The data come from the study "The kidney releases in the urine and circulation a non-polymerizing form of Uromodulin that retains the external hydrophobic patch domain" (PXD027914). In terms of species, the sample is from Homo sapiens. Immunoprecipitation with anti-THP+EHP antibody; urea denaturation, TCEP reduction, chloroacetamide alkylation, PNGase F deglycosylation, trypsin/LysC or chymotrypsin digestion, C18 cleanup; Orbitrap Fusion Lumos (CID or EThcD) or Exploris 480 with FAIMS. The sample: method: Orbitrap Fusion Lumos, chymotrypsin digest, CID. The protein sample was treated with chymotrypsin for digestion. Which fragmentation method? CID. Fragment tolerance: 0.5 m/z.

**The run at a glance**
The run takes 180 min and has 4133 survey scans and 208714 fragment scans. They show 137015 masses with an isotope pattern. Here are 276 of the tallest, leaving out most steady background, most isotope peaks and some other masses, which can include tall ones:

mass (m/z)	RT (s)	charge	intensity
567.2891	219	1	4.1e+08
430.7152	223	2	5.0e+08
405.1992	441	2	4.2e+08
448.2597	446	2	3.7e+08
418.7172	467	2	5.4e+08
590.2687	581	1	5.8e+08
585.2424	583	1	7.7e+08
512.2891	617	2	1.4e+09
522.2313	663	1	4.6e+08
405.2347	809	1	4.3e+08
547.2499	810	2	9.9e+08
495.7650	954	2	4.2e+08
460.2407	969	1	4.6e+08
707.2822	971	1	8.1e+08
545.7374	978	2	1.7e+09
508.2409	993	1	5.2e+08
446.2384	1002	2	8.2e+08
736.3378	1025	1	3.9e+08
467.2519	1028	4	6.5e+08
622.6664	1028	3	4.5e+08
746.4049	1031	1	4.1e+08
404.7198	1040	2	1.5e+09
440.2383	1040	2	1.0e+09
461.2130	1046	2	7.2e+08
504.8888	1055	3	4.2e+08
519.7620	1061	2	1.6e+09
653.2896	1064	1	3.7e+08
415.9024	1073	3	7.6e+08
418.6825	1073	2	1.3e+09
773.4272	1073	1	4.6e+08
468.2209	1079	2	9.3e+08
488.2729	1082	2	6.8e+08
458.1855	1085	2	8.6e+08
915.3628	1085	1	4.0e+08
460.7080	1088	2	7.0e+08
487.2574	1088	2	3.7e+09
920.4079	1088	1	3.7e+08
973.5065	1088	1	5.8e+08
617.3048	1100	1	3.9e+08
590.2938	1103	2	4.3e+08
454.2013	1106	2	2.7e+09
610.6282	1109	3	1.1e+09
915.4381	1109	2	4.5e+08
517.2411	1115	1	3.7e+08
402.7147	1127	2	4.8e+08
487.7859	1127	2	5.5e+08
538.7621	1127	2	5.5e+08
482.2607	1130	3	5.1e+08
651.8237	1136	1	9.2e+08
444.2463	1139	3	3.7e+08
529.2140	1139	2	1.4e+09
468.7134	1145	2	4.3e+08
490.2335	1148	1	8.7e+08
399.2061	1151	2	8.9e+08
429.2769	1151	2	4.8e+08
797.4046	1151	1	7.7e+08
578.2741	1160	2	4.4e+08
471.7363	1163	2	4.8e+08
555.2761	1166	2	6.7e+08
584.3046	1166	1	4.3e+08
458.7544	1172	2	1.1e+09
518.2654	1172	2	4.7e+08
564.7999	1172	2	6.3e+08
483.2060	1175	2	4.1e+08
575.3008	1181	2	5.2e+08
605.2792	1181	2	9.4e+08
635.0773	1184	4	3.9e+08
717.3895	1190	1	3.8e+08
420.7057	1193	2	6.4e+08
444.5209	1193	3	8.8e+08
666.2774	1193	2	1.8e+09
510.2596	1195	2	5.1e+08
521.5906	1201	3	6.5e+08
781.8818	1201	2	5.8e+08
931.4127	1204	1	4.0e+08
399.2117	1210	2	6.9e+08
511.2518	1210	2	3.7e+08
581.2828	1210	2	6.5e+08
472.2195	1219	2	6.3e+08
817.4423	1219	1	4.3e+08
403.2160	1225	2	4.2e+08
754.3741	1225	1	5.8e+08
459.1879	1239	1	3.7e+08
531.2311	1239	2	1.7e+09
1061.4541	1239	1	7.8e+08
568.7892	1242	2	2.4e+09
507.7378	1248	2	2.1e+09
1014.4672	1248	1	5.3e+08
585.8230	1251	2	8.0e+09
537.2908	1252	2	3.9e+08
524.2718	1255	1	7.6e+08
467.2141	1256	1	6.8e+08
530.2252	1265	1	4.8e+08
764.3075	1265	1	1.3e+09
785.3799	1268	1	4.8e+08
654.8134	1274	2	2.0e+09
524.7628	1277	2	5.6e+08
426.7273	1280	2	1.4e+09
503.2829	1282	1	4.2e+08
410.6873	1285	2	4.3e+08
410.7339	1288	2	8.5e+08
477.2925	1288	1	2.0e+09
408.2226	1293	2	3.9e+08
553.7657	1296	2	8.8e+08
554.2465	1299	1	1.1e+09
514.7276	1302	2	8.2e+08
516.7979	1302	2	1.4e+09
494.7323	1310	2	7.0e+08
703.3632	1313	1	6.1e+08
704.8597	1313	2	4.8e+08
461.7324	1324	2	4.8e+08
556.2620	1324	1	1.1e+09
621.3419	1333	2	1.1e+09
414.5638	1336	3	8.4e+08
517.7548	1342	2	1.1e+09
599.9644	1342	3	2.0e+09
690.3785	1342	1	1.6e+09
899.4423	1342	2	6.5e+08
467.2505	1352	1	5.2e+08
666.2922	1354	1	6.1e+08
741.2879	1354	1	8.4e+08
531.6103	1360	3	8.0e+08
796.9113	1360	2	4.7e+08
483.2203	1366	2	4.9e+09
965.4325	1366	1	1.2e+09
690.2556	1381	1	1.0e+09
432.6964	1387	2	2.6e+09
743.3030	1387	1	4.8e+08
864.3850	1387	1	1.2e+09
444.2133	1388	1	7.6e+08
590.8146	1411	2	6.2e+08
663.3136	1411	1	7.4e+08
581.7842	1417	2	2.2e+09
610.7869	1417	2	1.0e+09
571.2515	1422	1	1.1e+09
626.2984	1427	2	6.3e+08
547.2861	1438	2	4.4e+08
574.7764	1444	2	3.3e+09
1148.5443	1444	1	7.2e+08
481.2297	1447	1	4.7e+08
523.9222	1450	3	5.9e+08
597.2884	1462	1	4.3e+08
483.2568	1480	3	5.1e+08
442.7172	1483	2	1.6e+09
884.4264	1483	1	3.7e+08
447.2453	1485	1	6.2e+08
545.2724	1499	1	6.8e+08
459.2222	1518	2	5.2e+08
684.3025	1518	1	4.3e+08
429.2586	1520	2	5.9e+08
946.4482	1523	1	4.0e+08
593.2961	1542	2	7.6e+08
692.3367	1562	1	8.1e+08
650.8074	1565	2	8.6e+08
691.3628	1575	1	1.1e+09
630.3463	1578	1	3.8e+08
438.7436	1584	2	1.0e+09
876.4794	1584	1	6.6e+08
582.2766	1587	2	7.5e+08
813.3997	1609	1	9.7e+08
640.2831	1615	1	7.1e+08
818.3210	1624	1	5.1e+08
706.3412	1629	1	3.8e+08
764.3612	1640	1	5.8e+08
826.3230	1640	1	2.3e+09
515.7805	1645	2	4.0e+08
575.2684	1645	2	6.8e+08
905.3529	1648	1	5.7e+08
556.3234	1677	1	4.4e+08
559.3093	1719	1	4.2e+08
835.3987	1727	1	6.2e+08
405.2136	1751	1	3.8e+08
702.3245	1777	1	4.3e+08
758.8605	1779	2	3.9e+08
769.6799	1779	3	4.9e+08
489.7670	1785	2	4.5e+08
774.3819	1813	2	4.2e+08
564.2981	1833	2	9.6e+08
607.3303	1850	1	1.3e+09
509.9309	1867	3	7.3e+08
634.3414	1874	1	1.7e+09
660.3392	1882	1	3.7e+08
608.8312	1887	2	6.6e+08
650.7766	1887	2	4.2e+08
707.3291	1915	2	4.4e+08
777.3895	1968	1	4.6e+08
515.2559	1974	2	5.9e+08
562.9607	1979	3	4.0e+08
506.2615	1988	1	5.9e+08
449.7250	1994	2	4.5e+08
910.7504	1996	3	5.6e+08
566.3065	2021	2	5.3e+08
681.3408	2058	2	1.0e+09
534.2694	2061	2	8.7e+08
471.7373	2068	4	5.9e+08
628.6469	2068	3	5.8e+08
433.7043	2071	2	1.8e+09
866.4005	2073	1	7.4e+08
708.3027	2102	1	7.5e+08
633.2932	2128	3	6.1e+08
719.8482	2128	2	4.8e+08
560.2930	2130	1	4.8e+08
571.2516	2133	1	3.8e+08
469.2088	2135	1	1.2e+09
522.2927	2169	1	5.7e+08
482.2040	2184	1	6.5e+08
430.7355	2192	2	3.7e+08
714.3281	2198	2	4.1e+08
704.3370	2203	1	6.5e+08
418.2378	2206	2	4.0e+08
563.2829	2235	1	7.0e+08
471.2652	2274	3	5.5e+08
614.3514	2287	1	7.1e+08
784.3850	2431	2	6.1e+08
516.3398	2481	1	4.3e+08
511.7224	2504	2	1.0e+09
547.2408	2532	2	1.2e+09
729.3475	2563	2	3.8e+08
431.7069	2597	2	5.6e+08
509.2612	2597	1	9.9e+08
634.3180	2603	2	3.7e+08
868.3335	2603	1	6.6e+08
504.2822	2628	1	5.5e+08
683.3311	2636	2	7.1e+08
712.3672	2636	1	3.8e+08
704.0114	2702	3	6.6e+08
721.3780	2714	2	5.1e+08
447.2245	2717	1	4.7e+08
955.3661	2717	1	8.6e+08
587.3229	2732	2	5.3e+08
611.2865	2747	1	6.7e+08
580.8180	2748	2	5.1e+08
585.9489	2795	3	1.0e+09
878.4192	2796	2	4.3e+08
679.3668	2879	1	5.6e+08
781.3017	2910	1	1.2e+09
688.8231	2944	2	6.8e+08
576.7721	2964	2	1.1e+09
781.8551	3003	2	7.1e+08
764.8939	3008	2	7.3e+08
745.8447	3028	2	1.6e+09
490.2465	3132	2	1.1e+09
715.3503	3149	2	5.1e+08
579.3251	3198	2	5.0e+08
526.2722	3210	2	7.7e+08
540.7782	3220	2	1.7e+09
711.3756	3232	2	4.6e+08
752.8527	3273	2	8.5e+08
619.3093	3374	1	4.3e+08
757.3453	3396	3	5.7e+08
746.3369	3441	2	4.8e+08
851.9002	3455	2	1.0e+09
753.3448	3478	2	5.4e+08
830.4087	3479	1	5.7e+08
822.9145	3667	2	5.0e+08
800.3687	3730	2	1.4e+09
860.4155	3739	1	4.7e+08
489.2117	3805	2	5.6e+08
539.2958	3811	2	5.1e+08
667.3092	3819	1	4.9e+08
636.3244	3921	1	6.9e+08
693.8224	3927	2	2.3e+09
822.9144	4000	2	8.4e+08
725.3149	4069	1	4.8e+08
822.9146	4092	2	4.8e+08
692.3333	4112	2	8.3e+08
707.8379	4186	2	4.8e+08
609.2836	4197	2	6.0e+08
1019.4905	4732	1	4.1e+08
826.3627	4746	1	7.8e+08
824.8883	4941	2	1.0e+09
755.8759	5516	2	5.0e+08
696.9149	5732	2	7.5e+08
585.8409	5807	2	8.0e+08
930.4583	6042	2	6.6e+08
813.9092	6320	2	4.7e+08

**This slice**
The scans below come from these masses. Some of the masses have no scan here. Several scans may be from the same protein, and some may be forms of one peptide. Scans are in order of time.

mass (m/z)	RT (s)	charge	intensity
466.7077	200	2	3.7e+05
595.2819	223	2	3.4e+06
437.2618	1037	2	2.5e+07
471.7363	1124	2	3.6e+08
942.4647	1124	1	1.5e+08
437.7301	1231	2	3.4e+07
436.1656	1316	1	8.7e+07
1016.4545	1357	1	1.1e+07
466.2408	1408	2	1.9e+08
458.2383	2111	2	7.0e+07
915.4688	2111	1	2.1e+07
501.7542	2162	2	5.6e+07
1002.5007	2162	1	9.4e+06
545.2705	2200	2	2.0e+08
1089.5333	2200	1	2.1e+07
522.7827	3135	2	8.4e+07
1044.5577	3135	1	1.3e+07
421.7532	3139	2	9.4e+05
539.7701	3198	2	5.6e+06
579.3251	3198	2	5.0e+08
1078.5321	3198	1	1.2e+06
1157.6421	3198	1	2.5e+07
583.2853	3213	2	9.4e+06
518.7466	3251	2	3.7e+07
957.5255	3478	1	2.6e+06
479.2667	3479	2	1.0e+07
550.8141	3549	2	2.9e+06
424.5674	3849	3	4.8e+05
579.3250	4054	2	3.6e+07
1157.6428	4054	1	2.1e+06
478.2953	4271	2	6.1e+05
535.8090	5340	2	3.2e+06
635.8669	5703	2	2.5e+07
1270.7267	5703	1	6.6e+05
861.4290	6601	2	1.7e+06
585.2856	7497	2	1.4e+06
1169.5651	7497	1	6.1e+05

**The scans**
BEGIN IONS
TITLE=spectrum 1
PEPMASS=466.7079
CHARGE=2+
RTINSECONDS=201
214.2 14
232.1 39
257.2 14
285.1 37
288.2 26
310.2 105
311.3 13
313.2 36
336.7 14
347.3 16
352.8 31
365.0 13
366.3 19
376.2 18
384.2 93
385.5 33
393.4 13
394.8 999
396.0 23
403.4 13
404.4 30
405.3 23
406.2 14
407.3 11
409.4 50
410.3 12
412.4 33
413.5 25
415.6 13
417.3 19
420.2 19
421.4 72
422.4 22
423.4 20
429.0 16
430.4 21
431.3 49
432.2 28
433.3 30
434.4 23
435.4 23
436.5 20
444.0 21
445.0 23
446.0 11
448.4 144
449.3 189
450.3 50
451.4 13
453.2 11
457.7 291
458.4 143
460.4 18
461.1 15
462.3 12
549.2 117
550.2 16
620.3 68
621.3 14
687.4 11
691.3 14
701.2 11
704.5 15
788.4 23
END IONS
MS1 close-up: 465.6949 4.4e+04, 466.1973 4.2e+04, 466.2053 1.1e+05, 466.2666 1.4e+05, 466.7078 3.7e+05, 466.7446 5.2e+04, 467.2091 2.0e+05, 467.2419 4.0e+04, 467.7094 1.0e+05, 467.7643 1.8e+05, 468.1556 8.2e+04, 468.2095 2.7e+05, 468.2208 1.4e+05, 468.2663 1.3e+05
Leading candidate: GSPAASDDGR, probability 99%
Protein: Inter-alpha-trypsin inhibitor heavy chain H4 (ITIH4, Q14624)
Annotation:
232.1: y2
549.2: y5
620.3: y6
788.4: y8
394.8: y8++
313.2: b4
384.2: b5
285.1: a4
457.7: precursor-H2O++
550.2: y5 isotope
621.3: y6 isotope

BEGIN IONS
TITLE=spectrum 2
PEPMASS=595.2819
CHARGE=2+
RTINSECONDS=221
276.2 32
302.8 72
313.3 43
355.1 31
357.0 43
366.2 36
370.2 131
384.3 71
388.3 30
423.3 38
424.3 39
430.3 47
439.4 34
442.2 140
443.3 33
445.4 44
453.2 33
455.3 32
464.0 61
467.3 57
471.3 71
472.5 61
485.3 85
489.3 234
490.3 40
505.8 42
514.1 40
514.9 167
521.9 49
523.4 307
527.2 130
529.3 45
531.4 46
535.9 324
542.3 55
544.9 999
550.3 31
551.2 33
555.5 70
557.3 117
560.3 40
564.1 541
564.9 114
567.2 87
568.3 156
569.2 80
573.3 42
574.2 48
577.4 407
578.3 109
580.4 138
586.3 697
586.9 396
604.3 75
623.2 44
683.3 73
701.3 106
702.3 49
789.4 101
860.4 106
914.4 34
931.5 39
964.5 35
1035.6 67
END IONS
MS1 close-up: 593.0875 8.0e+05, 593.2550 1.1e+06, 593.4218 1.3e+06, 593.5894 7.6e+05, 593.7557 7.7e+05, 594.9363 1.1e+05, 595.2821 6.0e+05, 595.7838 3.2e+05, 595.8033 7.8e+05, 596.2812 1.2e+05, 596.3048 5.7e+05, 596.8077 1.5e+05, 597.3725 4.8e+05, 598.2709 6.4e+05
Relative to scan 1, the neutral mass is about 257.15 Da heavier. Shared peaks include that scan's b4 and b5. Shifted by that mass, divided by the ion's charge: scan 1's y2 to 489.3 (y4 here), y8++ to 523.4 (y10++ here).
Leading candidate: GSPAASDDGRRT, probability 99%
Protein: Inter-alpha-trypsin inhibitor heavy chain H4 (ITIH4, Q14624)
Annotation:
276.2: y2
489.3: y4
604.3: y5
523.4: y10++
567.2: y11++
313.3: b4
384.3: b5
701.3: b8
914.4: b10
535.9: b11++
789.4: y7-NH3
860.4: y8-NH3
931.5: y9-NH3
366.2: b5-H2O
453.2: b6-H2O
568.3: b7-H2O
683.3: b8-H2O
490.3: y4 isotope

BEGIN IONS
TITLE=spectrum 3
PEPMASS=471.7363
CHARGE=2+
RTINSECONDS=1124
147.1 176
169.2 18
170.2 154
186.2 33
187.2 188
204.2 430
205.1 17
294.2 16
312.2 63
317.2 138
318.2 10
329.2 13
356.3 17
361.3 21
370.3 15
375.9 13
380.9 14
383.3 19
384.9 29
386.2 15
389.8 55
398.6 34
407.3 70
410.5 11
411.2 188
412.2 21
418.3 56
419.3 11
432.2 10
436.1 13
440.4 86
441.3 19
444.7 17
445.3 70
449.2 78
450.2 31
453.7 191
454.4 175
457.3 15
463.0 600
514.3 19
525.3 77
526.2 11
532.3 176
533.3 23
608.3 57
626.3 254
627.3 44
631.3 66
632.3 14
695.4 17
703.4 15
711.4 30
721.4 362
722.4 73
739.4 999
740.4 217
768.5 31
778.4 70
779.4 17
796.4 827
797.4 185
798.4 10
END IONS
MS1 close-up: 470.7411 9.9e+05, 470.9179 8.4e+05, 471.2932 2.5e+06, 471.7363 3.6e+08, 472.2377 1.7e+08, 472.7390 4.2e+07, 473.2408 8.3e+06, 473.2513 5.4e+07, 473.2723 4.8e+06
Leading candidate: SSHVGGTLGQ, probability 99%
Protein: Inter-alpha-trypsin inhibitor heavy chain H4 (ITIH4, Q14624)
Annotation:
204.2: y2
317.2: y3
418.3: y4
532.3: y6
631.3: y7
384.9: y8++
312.2: b3
411.2: b4
525.3: b6
626.3: b7
739.4: b8
796.4: b9
186.2: y2-H2O
187.2: y2-NH3
608.3: b7-H2O
721.4: b8-H2O
778.4: b9-H2O
711.4: a8
147.1: y1 or a2
463.0: precursor-H2O++
412.2: b4 isotope
419.3: y4 isotope
526.2: b6 isotope
533.3: y6 isotope
627.3: b7 isotope
632.3: y7 isotope
740.4: b8 isotope
779.4: b9-H2O isotope
797.4: b9 isotope

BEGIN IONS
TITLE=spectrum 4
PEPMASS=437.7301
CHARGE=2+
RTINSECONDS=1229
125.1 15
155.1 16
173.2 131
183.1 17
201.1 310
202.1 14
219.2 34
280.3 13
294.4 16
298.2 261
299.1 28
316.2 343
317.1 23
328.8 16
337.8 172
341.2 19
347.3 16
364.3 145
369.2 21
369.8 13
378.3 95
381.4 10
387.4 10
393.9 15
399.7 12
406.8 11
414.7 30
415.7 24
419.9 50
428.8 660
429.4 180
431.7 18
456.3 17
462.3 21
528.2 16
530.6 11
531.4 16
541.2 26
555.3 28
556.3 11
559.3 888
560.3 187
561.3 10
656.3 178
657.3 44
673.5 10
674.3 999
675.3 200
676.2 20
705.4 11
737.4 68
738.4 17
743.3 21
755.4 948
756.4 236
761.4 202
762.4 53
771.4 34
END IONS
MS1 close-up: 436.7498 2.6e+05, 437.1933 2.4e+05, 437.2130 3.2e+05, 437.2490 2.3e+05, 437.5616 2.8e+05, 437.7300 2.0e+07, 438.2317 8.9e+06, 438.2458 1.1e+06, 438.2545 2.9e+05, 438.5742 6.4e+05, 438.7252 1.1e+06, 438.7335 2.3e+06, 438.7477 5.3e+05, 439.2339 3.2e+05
Leading candidate: LSDPDKVT, probability 99%
Protein: Inter-alpha-trypsin inhibitor heavy chain H4 (ITIH4, Q14624)
Annotation:
219.2: y2
462.3: y4
559.3: y5
674.3: y6
337.8: y6++
761.4: y7
201.1: b2
316.2: b3
656.3: b6
755.4: b7
378.3: b7++
541.2: y5-H2O
743.3: y7-H2O
298.2: b3-H2O
737.4: b7-H2O
173.2: a2
428.8: precursor-H2O++
560.3: y5 isotope
675.3: y6 isotope
756.4: b7 isotope
762.4: y7 isotope

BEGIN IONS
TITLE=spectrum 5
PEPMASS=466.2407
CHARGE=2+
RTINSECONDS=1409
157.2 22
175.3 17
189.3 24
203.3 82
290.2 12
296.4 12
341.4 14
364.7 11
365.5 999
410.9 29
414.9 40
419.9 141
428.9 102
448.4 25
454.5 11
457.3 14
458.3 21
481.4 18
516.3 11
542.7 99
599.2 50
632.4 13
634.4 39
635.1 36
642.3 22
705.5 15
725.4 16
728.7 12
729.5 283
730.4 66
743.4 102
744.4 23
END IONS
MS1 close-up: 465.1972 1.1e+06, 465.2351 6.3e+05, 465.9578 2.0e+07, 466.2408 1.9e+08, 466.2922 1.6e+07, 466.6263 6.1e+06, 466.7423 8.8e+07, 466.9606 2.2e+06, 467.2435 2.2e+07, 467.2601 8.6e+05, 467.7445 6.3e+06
Leading candidate: SDPDKVTIG, probability 99%
Protein: Inter-alpha-trypsin inhibitor heavy chain H4 (ITIH4, Q14624)
Annotation:
189.3: y2
729.5: y7
365.5: y7++
203.3: b2
642.3: b6
743.4: b7
428.9: b8++
419.9: b8-H2O++
730.4: y7 isotope
744.4: b7 isotope

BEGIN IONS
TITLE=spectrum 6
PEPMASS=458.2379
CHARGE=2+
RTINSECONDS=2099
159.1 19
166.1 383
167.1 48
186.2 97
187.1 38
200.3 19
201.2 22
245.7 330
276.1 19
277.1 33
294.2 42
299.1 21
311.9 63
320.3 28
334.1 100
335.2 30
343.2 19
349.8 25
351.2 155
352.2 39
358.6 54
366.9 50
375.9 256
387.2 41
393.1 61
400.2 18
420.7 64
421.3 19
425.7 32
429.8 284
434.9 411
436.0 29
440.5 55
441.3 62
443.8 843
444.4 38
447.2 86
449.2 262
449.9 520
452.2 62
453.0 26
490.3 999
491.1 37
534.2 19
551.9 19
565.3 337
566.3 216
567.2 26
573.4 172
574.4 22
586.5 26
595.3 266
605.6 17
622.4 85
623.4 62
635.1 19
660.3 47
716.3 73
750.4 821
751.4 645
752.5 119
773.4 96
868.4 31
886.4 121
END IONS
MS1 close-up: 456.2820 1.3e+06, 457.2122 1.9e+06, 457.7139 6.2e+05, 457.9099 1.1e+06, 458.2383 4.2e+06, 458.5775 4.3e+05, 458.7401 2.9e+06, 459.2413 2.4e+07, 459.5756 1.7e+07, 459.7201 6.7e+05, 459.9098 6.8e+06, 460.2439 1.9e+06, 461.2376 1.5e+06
Leading candidate: HVGGTLGQF, probability 99%
Protein: Inter-alpha-trypsin inhibitor heavy chain H4 (ITIH4, Q14624)
Annotation:
166.1: y1
565.3: y5
452.2: b5
750.4: b8
375.9: b8++
334.1: y3-NH3
447.2: y4-NH3
351.2: y3 or b4
622.4: y6 or b7
449.2: precursor-H2O++
453.0: b5 isotope

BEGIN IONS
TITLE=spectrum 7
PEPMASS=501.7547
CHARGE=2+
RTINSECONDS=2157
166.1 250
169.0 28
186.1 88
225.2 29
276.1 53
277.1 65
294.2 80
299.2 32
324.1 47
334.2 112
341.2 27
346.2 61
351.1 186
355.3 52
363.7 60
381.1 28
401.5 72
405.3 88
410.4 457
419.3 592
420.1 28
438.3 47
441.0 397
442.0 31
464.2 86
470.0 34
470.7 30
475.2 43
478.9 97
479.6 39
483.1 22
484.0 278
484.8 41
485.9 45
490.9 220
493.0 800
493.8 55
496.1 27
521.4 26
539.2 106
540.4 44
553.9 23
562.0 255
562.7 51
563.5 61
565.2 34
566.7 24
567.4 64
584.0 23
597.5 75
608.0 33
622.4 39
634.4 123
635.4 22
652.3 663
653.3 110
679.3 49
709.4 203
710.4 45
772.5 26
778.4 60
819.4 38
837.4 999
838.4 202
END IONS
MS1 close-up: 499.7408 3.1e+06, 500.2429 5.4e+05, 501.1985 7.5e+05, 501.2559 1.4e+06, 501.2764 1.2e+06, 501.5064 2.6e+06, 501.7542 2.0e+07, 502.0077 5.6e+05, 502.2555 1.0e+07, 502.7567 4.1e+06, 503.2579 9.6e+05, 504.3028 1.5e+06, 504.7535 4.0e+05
Relative to scan 6, this peptide measures about 87.03 Da heavier. The peaks in common include that scan's y1 and y5. Moved by the same mass, divided by the ion's charge: that scan's b5 to 539.2 (b6 here), b8 to 837.4 (b9 here), b8++ to 419.3 (b9++ here).
Leading candidate: SHVGGTLGQF, probability 99%
Protein: Inter-alpha-trypsin inhibitor heavy chain H4 (ITIH4, Q14624)
Annotation:
166.1: y1
294.2: y2
351.1: y3
464.2: y4
565.2: y5
622.4: y6
679.3: y7
778.4: y8
225.2: b2
324.1: b3
381.1: b4
438.3: b5
539.2: b6
652.3: b7
709.4: b8
837.4: b9
419.3: b9++
276.1: y2-H2O
277.1: y2-NH3
334.2: y3-NH3
634.4: b7-H2O
819.4: b9-H2O
493.0: precursor-H2O++
540.4: b6 isotope
635.4: b7-H2O isotope
653.3: b7 isotope
710.4: b8 isotope
838.4: b9 isotope

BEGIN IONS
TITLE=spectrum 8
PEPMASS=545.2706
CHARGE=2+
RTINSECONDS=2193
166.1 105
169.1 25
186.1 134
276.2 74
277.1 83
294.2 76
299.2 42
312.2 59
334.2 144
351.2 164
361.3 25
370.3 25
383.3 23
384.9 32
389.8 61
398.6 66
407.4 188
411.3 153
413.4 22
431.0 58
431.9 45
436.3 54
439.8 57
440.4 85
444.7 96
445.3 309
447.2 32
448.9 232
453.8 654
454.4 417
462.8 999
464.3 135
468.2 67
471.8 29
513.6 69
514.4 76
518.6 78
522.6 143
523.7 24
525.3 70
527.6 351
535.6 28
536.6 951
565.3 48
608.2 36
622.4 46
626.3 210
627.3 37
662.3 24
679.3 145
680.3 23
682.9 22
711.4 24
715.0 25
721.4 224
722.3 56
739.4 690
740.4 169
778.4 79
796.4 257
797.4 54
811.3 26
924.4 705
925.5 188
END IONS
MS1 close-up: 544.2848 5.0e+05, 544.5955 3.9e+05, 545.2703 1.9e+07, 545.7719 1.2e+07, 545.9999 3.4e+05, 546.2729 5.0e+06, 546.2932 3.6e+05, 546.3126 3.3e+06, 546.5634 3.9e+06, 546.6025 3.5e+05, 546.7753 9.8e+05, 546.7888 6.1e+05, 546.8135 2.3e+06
Relative to scan 7, the neutral mass is about 87.03 Da heavier. Recurring here: scan 7's y1, y3, y4, y5, y6 and y7. Shifted by that mass: that scan's b2 to 312.2 (b3 here), b3 to 411.3 (b4 here), b4 to 468.2 (b5 here), b5 to 525.3 (b6 here), b6 to 626.3 (b7 here).
Leading candidate: SSHVGGTLGQF, probability 99%
Protein: Inter-alpha-trypsin inhibitor heavy chain H4 (ITIH4, Q14624)
Annotation:
166.1: y1
351.2: y3
464.3: y4
565.3: y5
622.4: y6
679.3: y7
312.2: b3
411.3: b4
468.2: b5
525.3: b6
626.3: b7
739.4: b8
796.4: b9
924.4: b10
462.8: b10++
276.2: y2-H2O
277.1: y2-NH3
334.2: y3-NH3
447.2: y4-NH3
662.3: y7-NH3
608.2: b7-H2O
721.4: b8-H2O
383.3: a4
711.4: a8
536.6: precursor-H2O++
627.3: b7 isotope
680.3: y7 isotope
722.3: b8-H2O isotope
740.4: b8 isotope
797.4: b9 isotope
925.5: b10 isotope

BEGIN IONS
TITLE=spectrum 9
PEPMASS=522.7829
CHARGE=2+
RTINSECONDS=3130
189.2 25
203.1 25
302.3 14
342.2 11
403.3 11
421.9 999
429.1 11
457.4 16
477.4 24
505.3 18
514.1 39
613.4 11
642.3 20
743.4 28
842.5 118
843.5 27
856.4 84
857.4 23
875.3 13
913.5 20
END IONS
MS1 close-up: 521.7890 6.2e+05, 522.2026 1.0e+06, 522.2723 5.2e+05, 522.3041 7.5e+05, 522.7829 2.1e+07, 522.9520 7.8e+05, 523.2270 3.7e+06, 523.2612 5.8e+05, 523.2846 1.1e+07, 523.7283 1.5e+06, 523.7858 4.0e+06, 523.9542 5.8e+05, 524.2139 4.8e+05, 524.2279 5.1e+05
Against scan 5, the neutral mass is about 113.08 Da heavier. The peaks in common include scan 5's b2, b6 and b7. Moved by the same mass, divided by the ion's charge: that scan's y2 to 302.3 (y3 here), y7 to 842.5 (y8 here), y7++ to 421.9 (y8++ here).
Leading candidate: SDPDKVTIGL, probability 99%
Protein: Inter-alpha-trypsin inhibitor heavy chain H4 (ITIH4, Q14624)
Annotation:
189.2: y2
302.3: y3
403.3: y4
842.5: y8
421.9: y8++
203.1: b2
642.3: b6
743.4: b7
856.4: b8
913.5: b9
843.5: y8 isotope
857.4: b8 isotope

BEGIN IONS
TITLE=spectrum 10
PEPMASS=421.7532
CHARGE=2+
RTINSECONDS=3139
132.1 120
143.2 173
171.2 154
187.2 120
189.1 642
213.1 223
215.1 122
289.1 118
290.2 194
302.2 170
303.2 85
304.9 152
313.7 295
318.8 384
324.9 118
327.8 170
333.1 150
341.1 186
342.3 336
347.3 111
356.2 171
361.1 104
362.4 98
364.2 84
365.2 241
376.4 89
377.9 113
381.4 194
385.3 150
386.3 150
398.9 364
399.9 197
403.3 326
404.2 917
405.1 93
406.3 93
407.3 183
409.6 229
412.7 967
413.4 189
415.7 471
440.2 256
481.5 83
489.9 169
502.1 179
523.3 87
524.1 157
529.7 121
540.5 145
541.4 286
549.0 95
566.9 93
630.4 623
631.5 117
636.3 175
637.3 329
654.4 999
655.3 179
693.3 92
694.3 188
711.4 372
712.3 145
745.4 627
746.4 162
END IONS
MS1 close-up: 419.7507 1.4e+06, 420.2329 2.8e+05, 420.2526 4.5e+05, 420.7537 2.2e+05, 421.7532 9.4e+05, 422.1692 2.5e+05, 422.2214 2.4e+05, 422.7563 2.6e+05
Compared with scan 9, the neutral mass is about 202.06 Da lighter. The peaks in common include that scan's y2, y3 and y4. Moved by the same mass: scan 9's b6 to 440.2 (b4 here), b7 to 541.4 (b5 here), b8 to 654.4 (b6 here), b9 to 711.4 (b7 here).
Leading candidate: PDKVTIGL, probability 99%
Protein: Inter-alpha-trypsin inhibitor heavy chain H4 (ITIH4, Q14624)
Annotation:
132.1: y1
189.1: y2
302.2: y3
403.3: y4
630.4: y6
745.4: y7
213.1: b2
341.1: b3
440.2: b4
541.4: b5
654.4: b6
711.4: b7
171.2: y2-H2O
523.3: b5-H2O
637.3: b6-NH3
412.7: precursor-H2O++
631.5: y6 isotope
655.3: b6 isotope
712.3: b7 isotope
746.4: y7 isotope

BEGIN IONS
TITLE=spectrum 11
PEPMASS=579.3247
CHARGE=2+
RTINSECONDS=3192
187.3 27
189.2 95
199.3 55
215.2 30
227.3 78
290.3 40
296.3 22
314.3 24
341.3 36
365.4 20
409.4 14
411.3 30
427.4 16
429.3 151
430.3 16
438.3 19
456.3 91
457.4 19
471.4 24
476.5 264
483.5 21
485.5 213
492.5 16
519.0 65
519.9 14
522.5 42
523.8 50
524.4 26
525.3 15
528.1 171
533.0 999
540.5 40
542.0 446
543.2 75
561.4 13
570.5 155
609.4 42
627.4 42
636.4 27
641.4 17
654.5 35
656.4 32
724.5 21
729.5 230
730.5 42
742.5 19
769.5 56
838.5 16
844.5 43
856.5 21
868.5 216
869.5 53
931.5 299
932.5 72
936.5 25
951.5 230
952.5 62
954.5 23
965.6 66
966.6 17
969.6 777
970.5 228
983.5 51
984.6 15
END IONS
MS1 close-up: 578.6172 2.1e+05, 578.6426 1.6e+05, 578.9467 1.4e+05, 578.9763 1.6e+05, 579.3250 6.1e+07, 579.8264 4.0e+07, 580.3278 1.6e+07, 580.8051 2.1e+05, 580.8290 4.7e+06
Compared with scan 5, this peptide measures about 226.17 Da heavier. Recurring here: scan 5's y2, y7 and y7++. Shifted by that mass, divided by the ion's charge: that scan's b2 to 429.3 (b4 here), b6 to 868.5 (b8 here), b7 to 969.6 (b9 here), b8++ to 542.0 (b10++ here).
Leading candidate: LLSDPDKVTIG, probability 99%
Protein: Inter-alpha-trypsin inhibitor heavy chain H4 (ITIH4, Q14624)
Annotation:
189.2: y2
290.3: y3
729.5: y7
365.4: y7++
844.5: y8
931.5: y9
227.3: b2
314.3: b3
429.3: b4
641.4: b6
769.5: b7
868.5: b8
969.6: b9
485.5: b9++
542.0: b10++
296.3: b3-H2O
411.3: b4-H2O
951.5: b9-H2O
476.5: b9-H2O++
533.0: b10-H2O++
199.3: a2
570.5: precursor-H2O++
430.3: b4 isotope
730.5: y7 isotope
869.5: b8 isotope
932.5: y9 isotope
970.5: b9 isotope

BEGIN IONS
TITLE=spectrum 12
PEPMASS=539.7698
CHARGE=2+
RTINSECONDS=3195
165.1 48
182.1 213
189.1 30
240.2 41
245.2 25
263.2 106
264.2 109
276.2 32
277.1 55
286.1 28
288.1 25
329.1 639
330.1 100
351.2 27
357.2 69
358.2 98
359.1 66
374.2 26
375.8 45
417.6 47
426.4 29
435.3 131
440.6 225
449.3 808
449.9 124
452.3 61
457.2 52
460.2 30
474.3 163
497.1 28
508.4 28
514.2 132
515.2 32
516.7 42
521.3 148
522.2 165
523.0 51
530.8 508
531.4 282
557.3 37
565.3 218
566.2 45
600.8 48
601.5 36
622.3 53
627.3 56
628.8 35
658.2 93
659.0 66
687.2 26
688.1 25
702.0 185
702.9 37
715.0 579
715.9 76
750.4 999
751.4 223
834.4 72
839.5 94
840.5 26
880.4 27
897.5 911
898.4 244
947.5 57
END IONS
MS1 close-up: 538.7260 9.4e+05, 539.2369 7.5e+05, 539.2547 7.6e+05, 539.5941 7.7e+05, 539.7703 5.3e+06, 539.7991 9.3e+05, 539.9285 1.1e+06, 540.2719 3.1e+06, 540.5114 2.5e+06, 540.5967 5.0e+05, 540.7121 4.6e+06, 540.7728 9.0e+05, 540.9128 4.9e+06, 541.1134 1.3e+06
Relative to scan 6, this peptide measures about 163.06 Da heavier. The peaks in common include that scan's b5 and b8. Shifted by that mass: scan 6's y1 to 329.1 (y2 here).
Leading candidate: HVGGTLGQFY, probability 99%
Protein: Inter-alpha-trypsin inhibitor heavy chain H4 (ITIH4, Q14624)
Annotation:
182.1: y1
329.1: y2
457.2: y3
514.2: y4
627.3: y5
351.2: b4
452.3: b5
565.3: b6
622.3: b7
750.4: b8
897.5: b9
449.3: b9++
497.1: y4-NH3
276.2: b3-H2O
880.4: b9-NH3
530.8: precursor-H2O++
515.2: y4 isotope
566.2: b6 isotope
751.4: b8 isotope
898.4: b9 isotope

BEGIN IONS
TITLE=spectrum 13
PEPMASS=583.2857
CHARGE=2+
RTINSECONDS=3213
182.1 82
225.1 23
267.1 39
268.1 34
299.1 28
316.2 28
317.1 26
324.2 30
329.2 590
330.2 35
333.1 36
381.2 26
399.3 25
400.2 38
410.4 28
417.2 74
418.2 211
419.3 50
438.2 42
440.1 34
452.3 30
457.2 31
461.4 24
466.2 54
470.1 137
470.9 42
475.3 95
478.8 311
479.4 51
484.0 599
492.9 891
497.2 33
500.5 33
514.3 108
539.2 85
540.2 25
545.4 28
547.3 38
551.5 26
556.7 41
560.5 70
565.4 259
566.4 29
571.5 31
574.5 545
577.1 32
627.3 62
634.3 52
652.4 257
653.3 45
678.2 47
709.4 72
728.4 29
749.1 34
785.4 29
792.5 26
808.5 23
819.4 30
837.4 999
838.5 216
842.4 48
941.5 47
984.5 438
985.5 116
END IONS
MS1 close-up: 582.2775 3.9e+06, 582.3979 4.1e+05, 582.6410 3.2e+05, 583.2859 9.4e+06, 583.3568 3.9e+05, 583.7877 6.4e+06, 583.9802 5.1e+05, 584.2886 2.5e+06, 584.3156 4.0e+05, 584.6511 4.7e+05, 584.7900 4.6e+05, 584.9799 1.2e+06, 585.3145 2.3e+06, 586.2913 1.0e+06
Relative to scan 12, this peptide measures about 87.03 Da heavier. Recurring here: scan 12's y1, y2, y3, y4 and y5. Shifted by that mass: that scan's b4 to 438.2 (b5 here), b5 to 539.2 (b6 here), b6 to 652.4 (b7 here), b7 to 709.4 (b8 here), b8 to 837.4 (b9 here).
Leading candidate: SHVGGTLGQFY, probability 99%
Protein: Inter-alpha-trypsin inhibitor heavy chain H4 (ITIH4, Q14624)
Annotation:
182.1: y1
329.2: y2
457.2: y3
514.3: y4
627.3: y5
728.4: y6
785.4: y7
842.4: y8
941.5: y9
225.1: b2
324.2: b3
381.2: b4
438.2: b5
539.2: b6
652.4: b7
709.4: b8
837.4: b9
984.5: b10
492.9: b10++
497.2: y4-NH3
634.3: b7-H2O
819.4: b9-H2O
574.5: precursor-H2O++
540.2: b6 isotope
653.3: b7 isotope
838.5: b9 isotope
985.5: b10 isotope

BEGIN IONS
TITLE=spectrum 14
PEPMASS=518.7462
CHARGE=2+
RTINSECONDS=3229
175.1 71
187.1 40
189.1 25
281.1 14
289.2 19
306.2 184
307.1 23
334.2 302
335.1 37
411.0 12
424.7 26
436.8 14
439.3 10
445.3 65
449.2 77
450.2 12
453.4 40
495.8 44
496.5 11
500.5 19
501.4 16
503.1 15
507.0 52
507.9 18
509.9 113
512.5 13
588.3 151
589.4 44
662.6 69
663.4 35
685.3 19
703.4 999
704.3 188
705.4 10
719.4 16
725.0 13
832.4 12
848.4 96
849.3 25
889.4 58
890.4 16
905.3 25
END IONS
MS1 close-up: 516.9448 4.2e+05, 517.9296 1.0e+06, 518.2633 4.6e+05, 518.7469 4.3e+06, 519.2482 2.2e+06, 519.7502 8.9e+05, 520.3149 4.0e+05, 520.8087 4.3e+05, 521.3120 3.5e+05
Leading candidate: FWDGRGEGL, probability 98%
Protein: Inter-alpha-trypsin inhibitor heavy chain H4 (ITIH4, Q14624)
Annotation:
189.1: y2
588.3: y6
703.4: y7
889.4: y8
445.3: y8++
334.2: b2
449.2: b3
719.4: b6
848.4: b7
424.7: b7++
905.3: b8
453.4: b8++
306.2: a2
509.9: precursor-H2O++
450.2: b3 isotope
589.4: y6 isotope
704.3: y7 isotope
849.3: b7 isotope
890.4: y8 isotope

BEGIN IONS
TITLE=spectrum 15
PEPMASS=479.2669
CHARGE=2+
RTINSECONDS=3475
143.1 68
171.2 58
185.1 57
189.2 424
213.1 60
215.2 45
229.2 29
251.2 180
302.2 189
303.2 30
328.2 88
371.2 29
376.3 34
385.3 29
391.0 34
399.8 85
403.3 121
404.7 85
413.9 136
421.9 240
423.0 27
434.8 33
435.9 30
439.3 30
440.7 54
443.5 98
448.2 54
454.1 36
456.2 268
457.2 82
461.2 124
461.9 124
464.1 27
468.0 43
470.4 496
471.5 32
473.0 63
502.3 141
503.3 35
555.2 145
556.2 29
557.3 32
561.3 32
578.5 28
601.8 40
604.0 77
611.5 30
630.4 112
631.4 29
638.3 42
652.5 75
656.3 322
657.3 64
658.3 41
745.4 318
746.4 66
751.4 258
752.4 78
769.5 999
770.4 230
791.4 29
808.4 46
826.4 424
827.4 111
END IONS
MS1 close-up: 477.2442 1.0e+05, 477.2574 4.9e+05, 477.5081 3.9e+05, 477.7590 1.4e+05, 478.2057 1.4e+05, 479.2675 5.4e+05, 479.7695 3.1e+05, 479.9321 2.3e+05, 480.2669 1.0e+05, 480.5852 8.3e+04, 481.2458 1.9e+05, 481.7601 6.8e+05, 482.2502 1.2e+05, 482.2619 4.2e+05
Against scan 9, this peptide measures about 87.03 Da lighter. Shared peaks include that scan's y2, y3, y4 and y8++. Shifted by that mass: scan 9's b6 to 555.2 (b5 here), b7 to 656.3 (b6 here), b8 to 769.5 (b7 here), b9 to 826.4 (b8 here).
Leading candidate: DPDKVTIGL, probability 99%
Protein: Inter-alpha-trypsin inhibitor heavy chain H4 (ITIH4, Q14624)
Annotation:
189.2: y2
302.2: y3
403.3: y4
502.3: y5
630.4: y6
745.4: y7
421.9: y8++
213.1: b2
328.2: b3
456.2: b4
555.2: b5
656.3: b6
769.5: b7
826.4: b8
413.9: b8++
171.2: y2-H2O
385.3: y4-H2O
439.3: b4-NH3
638.3: b6-H2O
751.4: b7-H2O
808.4: b8-H2O
185.1: a2
470.4: precursor-H2O++
457.2: b4 isotope
503.3: y5 isotope
556.2: b5 isotope
631.4: y6 isotope
657.3: b6 isotope
746.4: y7 isotope
770.4: b7 isotope
827.4: b8 isotope

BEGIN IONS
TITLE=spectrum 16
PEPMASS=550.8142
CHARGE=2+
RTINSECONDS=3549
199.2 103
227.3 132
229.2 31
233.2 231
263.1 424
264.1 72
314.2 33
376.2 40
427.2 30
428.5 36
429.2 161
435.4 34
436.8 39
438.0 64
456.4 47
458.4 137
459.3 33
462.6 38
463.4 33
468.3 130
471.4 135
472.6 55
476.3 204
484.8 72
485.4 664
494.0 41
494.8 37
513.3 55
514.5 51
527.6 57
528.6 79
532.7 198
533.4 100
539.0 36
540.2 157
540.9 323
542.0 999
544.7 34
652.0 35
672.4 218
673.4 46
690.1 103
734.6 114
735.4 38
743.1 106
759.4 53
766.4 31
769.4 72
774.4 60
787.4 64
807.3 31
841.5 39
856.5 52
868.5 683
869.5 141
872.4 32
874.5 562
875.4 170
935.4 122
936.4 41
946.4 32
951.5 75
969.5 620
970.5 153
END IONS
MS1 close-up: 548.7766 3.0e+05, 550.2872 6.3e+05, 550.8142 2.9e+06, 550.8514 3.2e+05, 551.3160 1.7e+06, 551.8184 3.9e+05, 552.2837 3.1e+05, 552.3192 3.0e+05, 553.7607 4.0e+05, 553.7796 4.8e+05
Relative to scan 11, the neutral mass is about 57.02 Da lighter. Recurring here: scan 11's b2, b4, b8 and b9. Shifted by that mass: scan 11's y3 to 233.2 (y2 here), y7 to 672.4 (y6 here), y8 to 787.4 (y7 here), y9 to 874.5 (y8 here).
Leading candidate: LLSDPDKVTI, probability 99%
Protein: Inter-alpha-trypsin inhibitor heavy chain H4 (ITIH4, Q14624)
Annotation:
233.2: y2
672.4: y6
787.4: y7
874.5: y8
227.3: b2
429.2: b4
868.5: b8
969.5: b9
856.5: y8-H2O
951.5: b9-H2O
199.2: a2
485.4: b9++ or y9-H2O++
542.0: precursor-H2O++
673.4: y6 isotope
869.5: b8 isotope
875.4: y8 isotope

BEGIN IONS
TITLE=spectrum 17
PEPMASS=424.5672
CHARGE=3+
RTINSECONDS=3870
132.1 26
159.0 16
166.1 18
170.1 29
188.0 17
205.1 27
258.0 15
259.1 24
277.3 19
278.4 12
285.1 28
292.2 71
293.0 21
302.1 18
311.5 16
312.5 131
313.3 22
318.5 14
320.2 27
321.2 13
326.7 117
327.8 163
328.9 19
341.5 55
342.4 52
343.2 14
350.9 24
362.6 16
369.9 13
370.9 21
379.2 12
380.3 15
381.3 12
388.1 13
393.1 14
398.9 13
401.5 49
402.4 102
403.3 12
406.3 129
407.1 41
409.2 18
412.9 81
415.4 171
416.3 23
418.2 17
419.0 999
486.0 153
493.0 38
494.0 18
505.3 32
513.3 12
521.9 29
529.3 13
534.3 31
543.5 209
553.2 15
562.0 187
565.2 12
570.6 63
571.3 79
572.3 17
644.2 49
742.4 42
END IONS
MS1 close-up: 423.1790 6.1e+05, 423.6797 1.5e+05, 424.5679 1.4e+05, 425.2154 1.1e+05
Leading candidate: WDGRGEGLRLL, probability 99%
Protein: Inter-alpha-trypsin inhibitor heavy chain H4 (ITIH4, Q14624)
Annotation:
132.1: y1
401.5: y3
571.3: y5
350.9: y6++
486.0: y9++
543.5: y10++
562.0: b10-H2O++
419.0: precursor-H2O+++

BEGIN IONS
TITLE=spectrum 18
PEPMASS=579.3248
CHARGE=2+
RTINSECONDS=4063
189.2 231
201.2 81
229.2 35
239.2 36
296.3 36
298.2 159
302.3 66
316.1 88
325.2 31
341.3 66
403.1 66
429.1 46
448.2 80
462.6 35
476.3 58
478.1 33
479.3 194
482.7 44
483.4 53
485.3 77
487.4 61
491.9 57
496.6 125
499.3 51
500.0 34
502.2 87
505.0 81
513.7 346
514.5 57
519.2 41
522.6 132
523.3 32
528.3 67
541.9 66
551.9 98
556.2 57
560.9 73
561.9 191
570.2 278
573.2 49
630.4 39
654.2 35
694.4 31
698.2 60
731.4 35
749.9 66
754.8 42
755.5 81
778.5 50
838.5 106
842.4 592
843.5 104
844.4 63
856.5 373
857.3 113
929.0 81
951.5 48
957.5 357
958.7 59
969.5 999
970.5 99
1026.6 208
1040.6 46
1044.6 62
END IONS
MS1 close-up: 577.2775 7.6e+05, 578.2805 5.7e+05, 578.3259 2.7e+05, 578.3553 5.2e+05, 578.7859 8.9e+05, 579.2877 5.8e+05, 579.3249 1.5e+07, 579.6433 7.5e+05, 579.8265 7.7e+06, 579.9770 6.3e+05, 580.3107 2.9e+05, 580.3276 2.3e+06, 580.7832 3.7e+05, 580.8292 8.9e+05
Compared with scan 9, the neutral mass is about 113.08 Da heavier. Recurring here: scan 9's y2, y3, y4 and y8. Moved by the same mass: that scan's b2 to 316.1 (b3 here), b6 to 755.5 (b7 here), b7 to 856.5 (b8 here), b8 to 969.5 (b9 here), b9 to 1026.6 (b10 here).
Leading candidate: LSDPDKVTIGL, probability 99%
Protein: Inter-alpha-trypsin inhibitor heavy chain H4 (ITIH4, Q14624)
Annotation:
189.2: y2
302.3: y3
403.1: y4
502.2: y5
630.4: y6
842.4: y8
957.5: y9
479.3: y9++
1044.6: y10
201.2: b2
316.1: b3
528.3: b5
755.5: b7
856.5: b8
969.5: b9
1026.6: b10
298.2: b3-H2O
838.5: b8-H2O
951.5: b9-H2O
513.7: b10++ or y10-H2O++
570.2: precursor-H2O++
843.5: y8 isotope
857.3: b8 isotope
958.7: y9 isotope
970.5: b9 isotope

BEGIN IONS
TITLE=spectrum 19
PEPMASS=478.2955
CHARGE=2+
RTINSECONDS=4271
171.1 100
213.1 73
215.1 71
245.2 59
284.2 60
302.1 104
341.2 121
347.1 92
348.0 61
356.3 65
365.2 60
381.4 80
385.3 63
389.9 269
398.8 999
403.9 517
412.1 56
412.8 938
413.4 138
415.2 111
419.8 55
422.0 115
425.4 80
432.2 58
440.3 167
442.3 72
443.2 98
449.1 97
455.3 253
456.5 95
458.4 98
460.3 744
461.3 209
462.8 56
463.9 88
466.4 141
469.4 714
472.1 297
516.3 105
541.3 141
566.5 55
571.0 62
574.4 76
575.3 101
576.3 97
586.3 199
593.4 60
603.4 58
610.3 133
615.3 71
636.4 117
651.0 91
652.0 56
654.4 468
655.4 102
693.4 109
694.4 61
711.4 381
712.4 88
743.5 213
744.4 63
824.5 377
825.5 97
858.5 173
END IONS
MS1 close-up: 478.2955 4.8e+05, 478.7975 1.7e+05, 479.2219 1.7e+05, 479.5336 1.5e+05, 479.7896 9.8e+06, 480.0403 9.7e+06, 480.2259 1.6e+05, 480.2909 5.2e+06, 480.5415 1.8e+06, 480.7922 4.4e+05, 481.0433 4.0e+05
Compared with scan 10, this peptide measures about 113.08 Da heavier. Recurring here: scan 10's b2, b3, b4, b5, b6 and b7. Shifted by that mass: scan 10's y1 to 245.2 (y2 here), y2 to 302.1 (y3 here), y3 to 415.2 (y4 here), y4 to 516.3 (y5 here), y6 to 743.5 (y7 here).
Leading candidate: PDKVTIGLL, probability 99%
Protein: Inter-alpha-trypsin inhibitor heavy chain H4 (ITIH4, Q14624)
Annotation:
245.2: y2
302.1: y3
415.2: y4
516.3: y5
615.3: y6
743.5: y7
858.5: y8
213.1: b2
341.2: b3
440.3: b4
541.3: b5
654.4: b6
711.4: b7
824.5: b8
412.8: b8++
284.2: y3-H2O
636.4: b6-H2O
693.4: b7-H2O
469.4: precursor-H2O++
655.4: b6 isotope
712.4: b7 isotope
744.4: y7 isotope
825.5: b8 isotope

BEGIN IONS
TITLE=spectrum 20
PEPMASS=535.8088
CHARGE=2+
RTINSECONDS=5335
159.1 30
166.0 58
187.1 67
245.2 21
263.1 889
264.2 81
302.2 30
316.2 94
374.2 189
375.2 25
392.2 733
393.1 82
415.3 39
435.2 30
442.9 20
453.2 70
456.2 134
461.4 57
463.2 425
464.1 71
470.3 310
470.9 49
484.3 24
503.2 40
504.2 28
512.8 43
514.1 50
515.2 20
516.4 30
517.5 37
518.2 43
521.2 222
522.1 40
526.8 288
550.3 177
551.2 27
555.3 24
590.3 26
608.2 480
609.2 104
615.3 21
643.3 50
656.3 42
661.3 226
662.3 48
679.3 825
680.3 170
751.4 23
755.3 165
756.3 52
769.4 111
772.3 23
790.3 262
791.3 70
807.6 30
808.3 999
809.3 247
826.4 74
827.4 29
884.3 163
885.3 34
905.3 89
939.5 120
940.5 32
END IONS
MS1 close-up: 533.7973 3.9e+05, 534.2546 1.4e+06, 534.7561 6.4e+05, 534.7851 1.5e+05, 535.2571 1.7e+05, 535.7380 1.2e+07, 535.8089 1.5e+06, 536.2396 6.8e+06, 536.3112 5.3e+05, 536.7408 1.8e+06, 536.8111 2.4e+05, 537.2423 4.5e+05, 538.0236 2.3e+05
Against scan 15, this peptide measures about 113.08 Da heavier. Recurring here: that scan's b4, b5, b6, b7 and b8. Moved by the same mass, divided by the ion's charge: that scan's b8++ to 470.3 (b9++ here), y2 to 302.2 (y3 here), y3 to 415.3 (y4 here), y4 to 516.4 (y5 here), y5 to 615.3 (y6 here).
Leading candidate: DPDKVTIGLL, probability 99%
Protein: Inter-alpha-trypsin inhibitor heavy chain H4 (ITIH4, Q14624)
Annotation:
245.2: y2
302.2: y3
415.3: y4
516.4: y5
615.3: y6
456.2: b4
555.3: b5
656.3: b6
769.4: b7
826.4: b8
939.5: b9
470.3: b9++
751.4: b7-H2O
808.3: b8-H2O
526.8: precursor-H2O++
809.3: b8-H2O isotope
827.4: b8 isotope
940.5: b9 isotope

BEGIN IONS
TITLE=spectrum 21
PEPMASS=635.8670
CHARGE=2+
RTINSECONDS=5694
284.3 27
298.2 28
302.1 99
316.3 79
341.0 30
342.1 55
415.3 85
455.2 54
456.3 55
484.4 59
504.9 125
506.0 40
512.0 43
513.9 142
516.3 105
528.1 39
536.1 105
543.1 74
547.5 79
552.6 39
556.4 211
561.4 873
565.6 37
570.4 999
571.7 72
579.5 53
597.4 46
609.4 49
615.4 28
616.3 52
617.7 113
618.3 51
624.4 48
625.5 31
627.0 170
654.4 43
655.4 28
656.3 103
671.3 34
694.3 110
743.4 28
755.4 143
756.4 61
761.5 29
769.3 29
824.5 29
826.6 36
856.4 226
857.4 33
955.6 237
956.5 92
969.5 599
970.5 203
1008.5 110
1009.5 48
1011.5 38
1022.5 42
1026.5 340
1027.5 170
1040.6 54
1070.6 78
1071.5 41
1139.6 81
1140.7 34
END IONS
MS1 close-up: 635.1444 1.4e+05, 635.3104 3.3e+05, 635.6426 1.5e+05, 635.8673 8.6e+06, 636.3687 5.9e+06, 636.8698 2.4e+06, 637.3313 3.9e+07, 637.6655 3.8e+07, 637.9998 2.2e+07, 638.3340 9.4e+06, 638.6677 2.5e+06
Compared with scan 18, the neutral mass is about 113.08 Da heavier. The peaks in common include that scan's b3, b7, b8, b9 and b10. Shifted by that mass: that scan's y2 to 302.1 (y3 here), y3 to 415.3 (y4 here), y4 to 516.3 (y5 here), y5 to 615.4 (y6 here), y6 to 743.4 (y7 here).
Leading candidate: LSDPDKVTIGLL, probability 99%
Protein: Inter-alpha-trypsin inhibitor heavy chain H4 (ITIH4, Q14624)
Annotation:
302.1: y3
415.3: y4
516.3: y5
615.4: y6
743.4: y7
955.6: y9
1070.6: y10
536.1: y10++
579.5: y11++
316.3: b3
656.3: b6
755.4: b7
856.4: b8
969.5: b9
1026.5: b10
513.9: b10++
1139.6: b11
284.3: y3-H2O
597.4: y6-H2O
298.2: b3-H2O
1008.5: b10-H2O
561.4: b11-H2O++
570.4: b11++ or y11-H2O++
627.0: precursor-H2O++
756.4: b7 isotope
857.4: b8 isotope
956.5: y9 isotope
970.5: b9 isotope
1027.5: b10 isotope
1071.5: y10 isotope

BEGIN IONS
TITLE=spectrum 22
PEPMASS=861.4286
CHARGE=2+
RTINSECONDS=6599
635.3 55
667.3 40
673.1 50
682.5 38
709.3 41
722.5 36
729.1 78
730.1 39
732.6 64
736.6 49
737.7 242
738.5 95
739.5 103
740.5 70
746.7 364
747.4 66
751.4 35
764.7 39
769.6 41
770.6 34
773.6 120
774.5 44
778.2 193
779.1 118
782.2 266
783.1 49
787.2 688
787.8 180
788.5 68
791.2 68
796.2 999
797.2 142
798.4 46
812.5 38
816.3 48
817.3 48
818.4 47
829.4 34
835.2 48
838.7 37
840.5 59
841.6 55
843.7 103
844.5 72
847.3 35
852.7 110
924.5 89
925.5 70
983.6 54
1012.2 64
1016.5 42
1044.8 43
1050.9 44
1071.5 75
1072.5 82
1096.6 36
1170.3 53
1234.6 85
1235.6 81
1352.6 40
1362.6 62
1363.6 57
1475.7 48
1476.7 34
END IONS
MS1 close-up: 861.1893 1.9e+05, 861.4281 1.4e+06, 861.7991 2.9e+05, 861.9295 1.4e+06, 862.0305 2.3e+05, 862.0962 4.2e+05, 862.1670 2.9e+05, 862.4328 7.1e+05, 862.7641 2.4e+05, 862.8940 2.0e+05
Relative to scan 8, this peptide measures about 632.32 Da heavier. Shared peaks include that scan's b8 and b10. Shifted by that mass: scan 8's y1 to 798.4 (y6 here), y3 to 983.6 (y8 here), y4 to 1096.6 (y9 here).
Leading candidate: SSHVGGTLGQFYQEVL, probability 99%
Protein: Inter-alpha-trypsin inhibitor heavy chain H4 (ITIH4, Q14624)
Annotation:
798.4: y6
983.6: y8
1096.6: y9
739.5: b8
924.5: b10
1071.5: b11
1234.6: b12
1362.6: b13
746.7: b14++
787.2: b15-H2O++
796.2: b15++ or b9
852.7: precursor-H2O++
1235.6: b12 isotope
1363.6: b13 isotope

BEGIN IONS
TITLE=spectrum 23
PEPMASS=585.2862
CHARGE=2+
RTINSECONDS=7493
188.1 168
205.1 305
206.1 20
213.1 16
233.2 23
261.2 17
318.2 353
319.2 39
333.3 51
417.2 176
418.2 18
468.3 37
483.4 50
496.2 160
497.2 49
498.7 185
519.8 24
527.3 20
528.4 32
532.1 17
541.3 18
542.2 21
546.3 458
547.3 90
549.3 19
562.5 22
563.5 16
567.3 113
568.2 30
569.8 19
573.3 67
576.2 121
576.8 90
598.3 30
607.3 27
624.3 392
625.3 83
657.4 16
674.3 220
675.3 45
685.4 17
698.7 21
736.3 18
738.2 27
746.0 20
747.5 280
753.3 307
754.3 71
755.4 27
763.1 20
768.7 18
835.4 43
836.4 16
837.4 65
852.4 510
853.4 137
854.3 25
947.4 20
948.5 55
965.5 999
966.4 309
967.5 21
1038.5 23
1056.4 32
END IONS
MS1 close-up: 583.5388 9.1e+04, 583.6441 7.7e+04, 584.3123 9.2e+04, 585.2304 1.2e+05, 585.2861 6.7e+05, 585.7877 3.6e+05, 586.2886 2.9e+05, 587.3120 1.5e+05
Leading candidate: GQFYQEVLW, probability 99%
Protein: Inter-alpha-trypsin inhibitor heavy chain H4 (ITIH4, Q14624)
Annotation:
205.1: y1
318.2: y2
417.2: y3
546.3: y4
674.3: y5
837.4: y6
333.3: b3
496.2: b4
624.3: b5
753.3: b6
852.4: b7
965.5: b8
528.4: y4-H2O
607.3: b5-NH3
736.3: b6-NH3
835.4: b7-NH3
947.4: b8-H2O
948.5: b8-NH3
468.3: a4
576.2: precursor-H2O++
418.2: y3 isotope
497.2: b4 isotope
547.3: y4 isotope
625.3: b5 isotope
675.3: y5 isotope
754.3: b6 isotope
836.4: b7-NH3 isotope
853.4: b7 isotope
966.4: b8 isotope

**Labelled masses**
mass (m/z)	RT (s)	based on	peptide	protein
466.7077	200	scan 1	GSPAASDDGR	ITIH4
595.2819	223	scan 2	GSPAASDDGRRT	ITIH4
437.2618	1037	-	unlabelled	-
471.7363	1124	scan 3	SSHVGGTLGQ	ITIH4
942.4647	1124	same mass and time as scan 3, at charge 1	SSHVGGTLGQ	ITIH4
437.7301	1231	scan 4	LSDPDKVT	ITIH4
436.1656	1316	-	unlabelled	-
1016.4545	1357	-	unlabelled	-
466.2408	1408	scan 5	SDPDKVTIG	ITIH4
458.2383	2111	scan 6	HVGGTLGQF	ITIH4
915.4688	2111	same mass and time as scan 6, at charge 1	HVGGTLGQF	ITIH4
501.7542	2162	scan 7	SHVGGTLGQF	ITIH4
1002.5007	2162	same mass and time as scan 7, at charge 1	SHVGGTLGQF	ITIH4
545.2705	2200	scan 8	SSHVGGTLGQF	ITIH4
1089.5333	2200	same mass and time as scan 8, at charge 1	SSHVGGTLGQF	ITIH4
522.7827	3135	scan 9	SDPDKVTIGL	ITIH4
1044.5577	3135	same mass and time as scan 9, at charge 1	SDPDKVTIGL	ITIH4
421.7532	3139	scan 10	PDKVTIGL	ITIH4
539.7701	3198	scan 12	HVGGTLGQFY	ITIH4
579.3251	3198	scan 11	LLSDPDKVTIG	ITIH4
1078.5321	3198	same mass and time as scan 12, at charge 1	HVGGTLGQFY	ITIH4
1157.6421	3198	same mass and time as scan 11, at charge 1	LLSDPDKVTIG	ITIH4
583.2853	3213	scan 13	SHVGGTLGQFY	ITIH4
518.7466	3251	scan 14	FWDGRGEGL	ITIH4
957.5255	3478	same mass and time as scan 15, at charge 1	DPDKVTIGL	ITIH4
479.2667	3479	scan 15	DPDKVTIGL	ITIH4
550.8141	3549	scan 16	LLSDPDKVTI	ITIH4
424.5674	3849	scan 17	WDGRGEGLRLL	ITIH4
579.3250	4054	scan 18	LSDPDKVTIGL	ITIH4
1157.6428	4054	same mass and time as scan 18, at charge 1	LSDPDKVTIGL	ITIH4
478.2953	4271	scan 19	PDKVTIGLL	ITIH4
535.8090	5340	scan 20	DPDKVTIGLL	ITIH4
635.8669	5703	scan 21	LSDPDKVTIGLL	ITIH4
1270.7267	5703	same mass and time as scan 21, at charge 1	LSDPDKVTIGLL	ITIH4
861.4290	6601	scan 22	SSHVGGTLGQFYQEVL	ITIH4
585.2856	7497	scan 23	GQFYQEVLW	ITIH4
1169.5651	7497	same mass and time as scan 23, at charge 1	GQFYQEVLW	ITIH4

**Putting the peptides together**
- Scans 1, 2, 3, 4, 5, 6, 7, 8, 9, 10, 11, 12, 13, 14, 15, 16, 17, 18, 19, 20, 21, 22 and 23: 23 peptides of Inter-alpha-trypsin inhibitor heavy chain H4 (ITIH4, Q14624). These scans cover residues 836-860 and 868-896 of its 930 residues.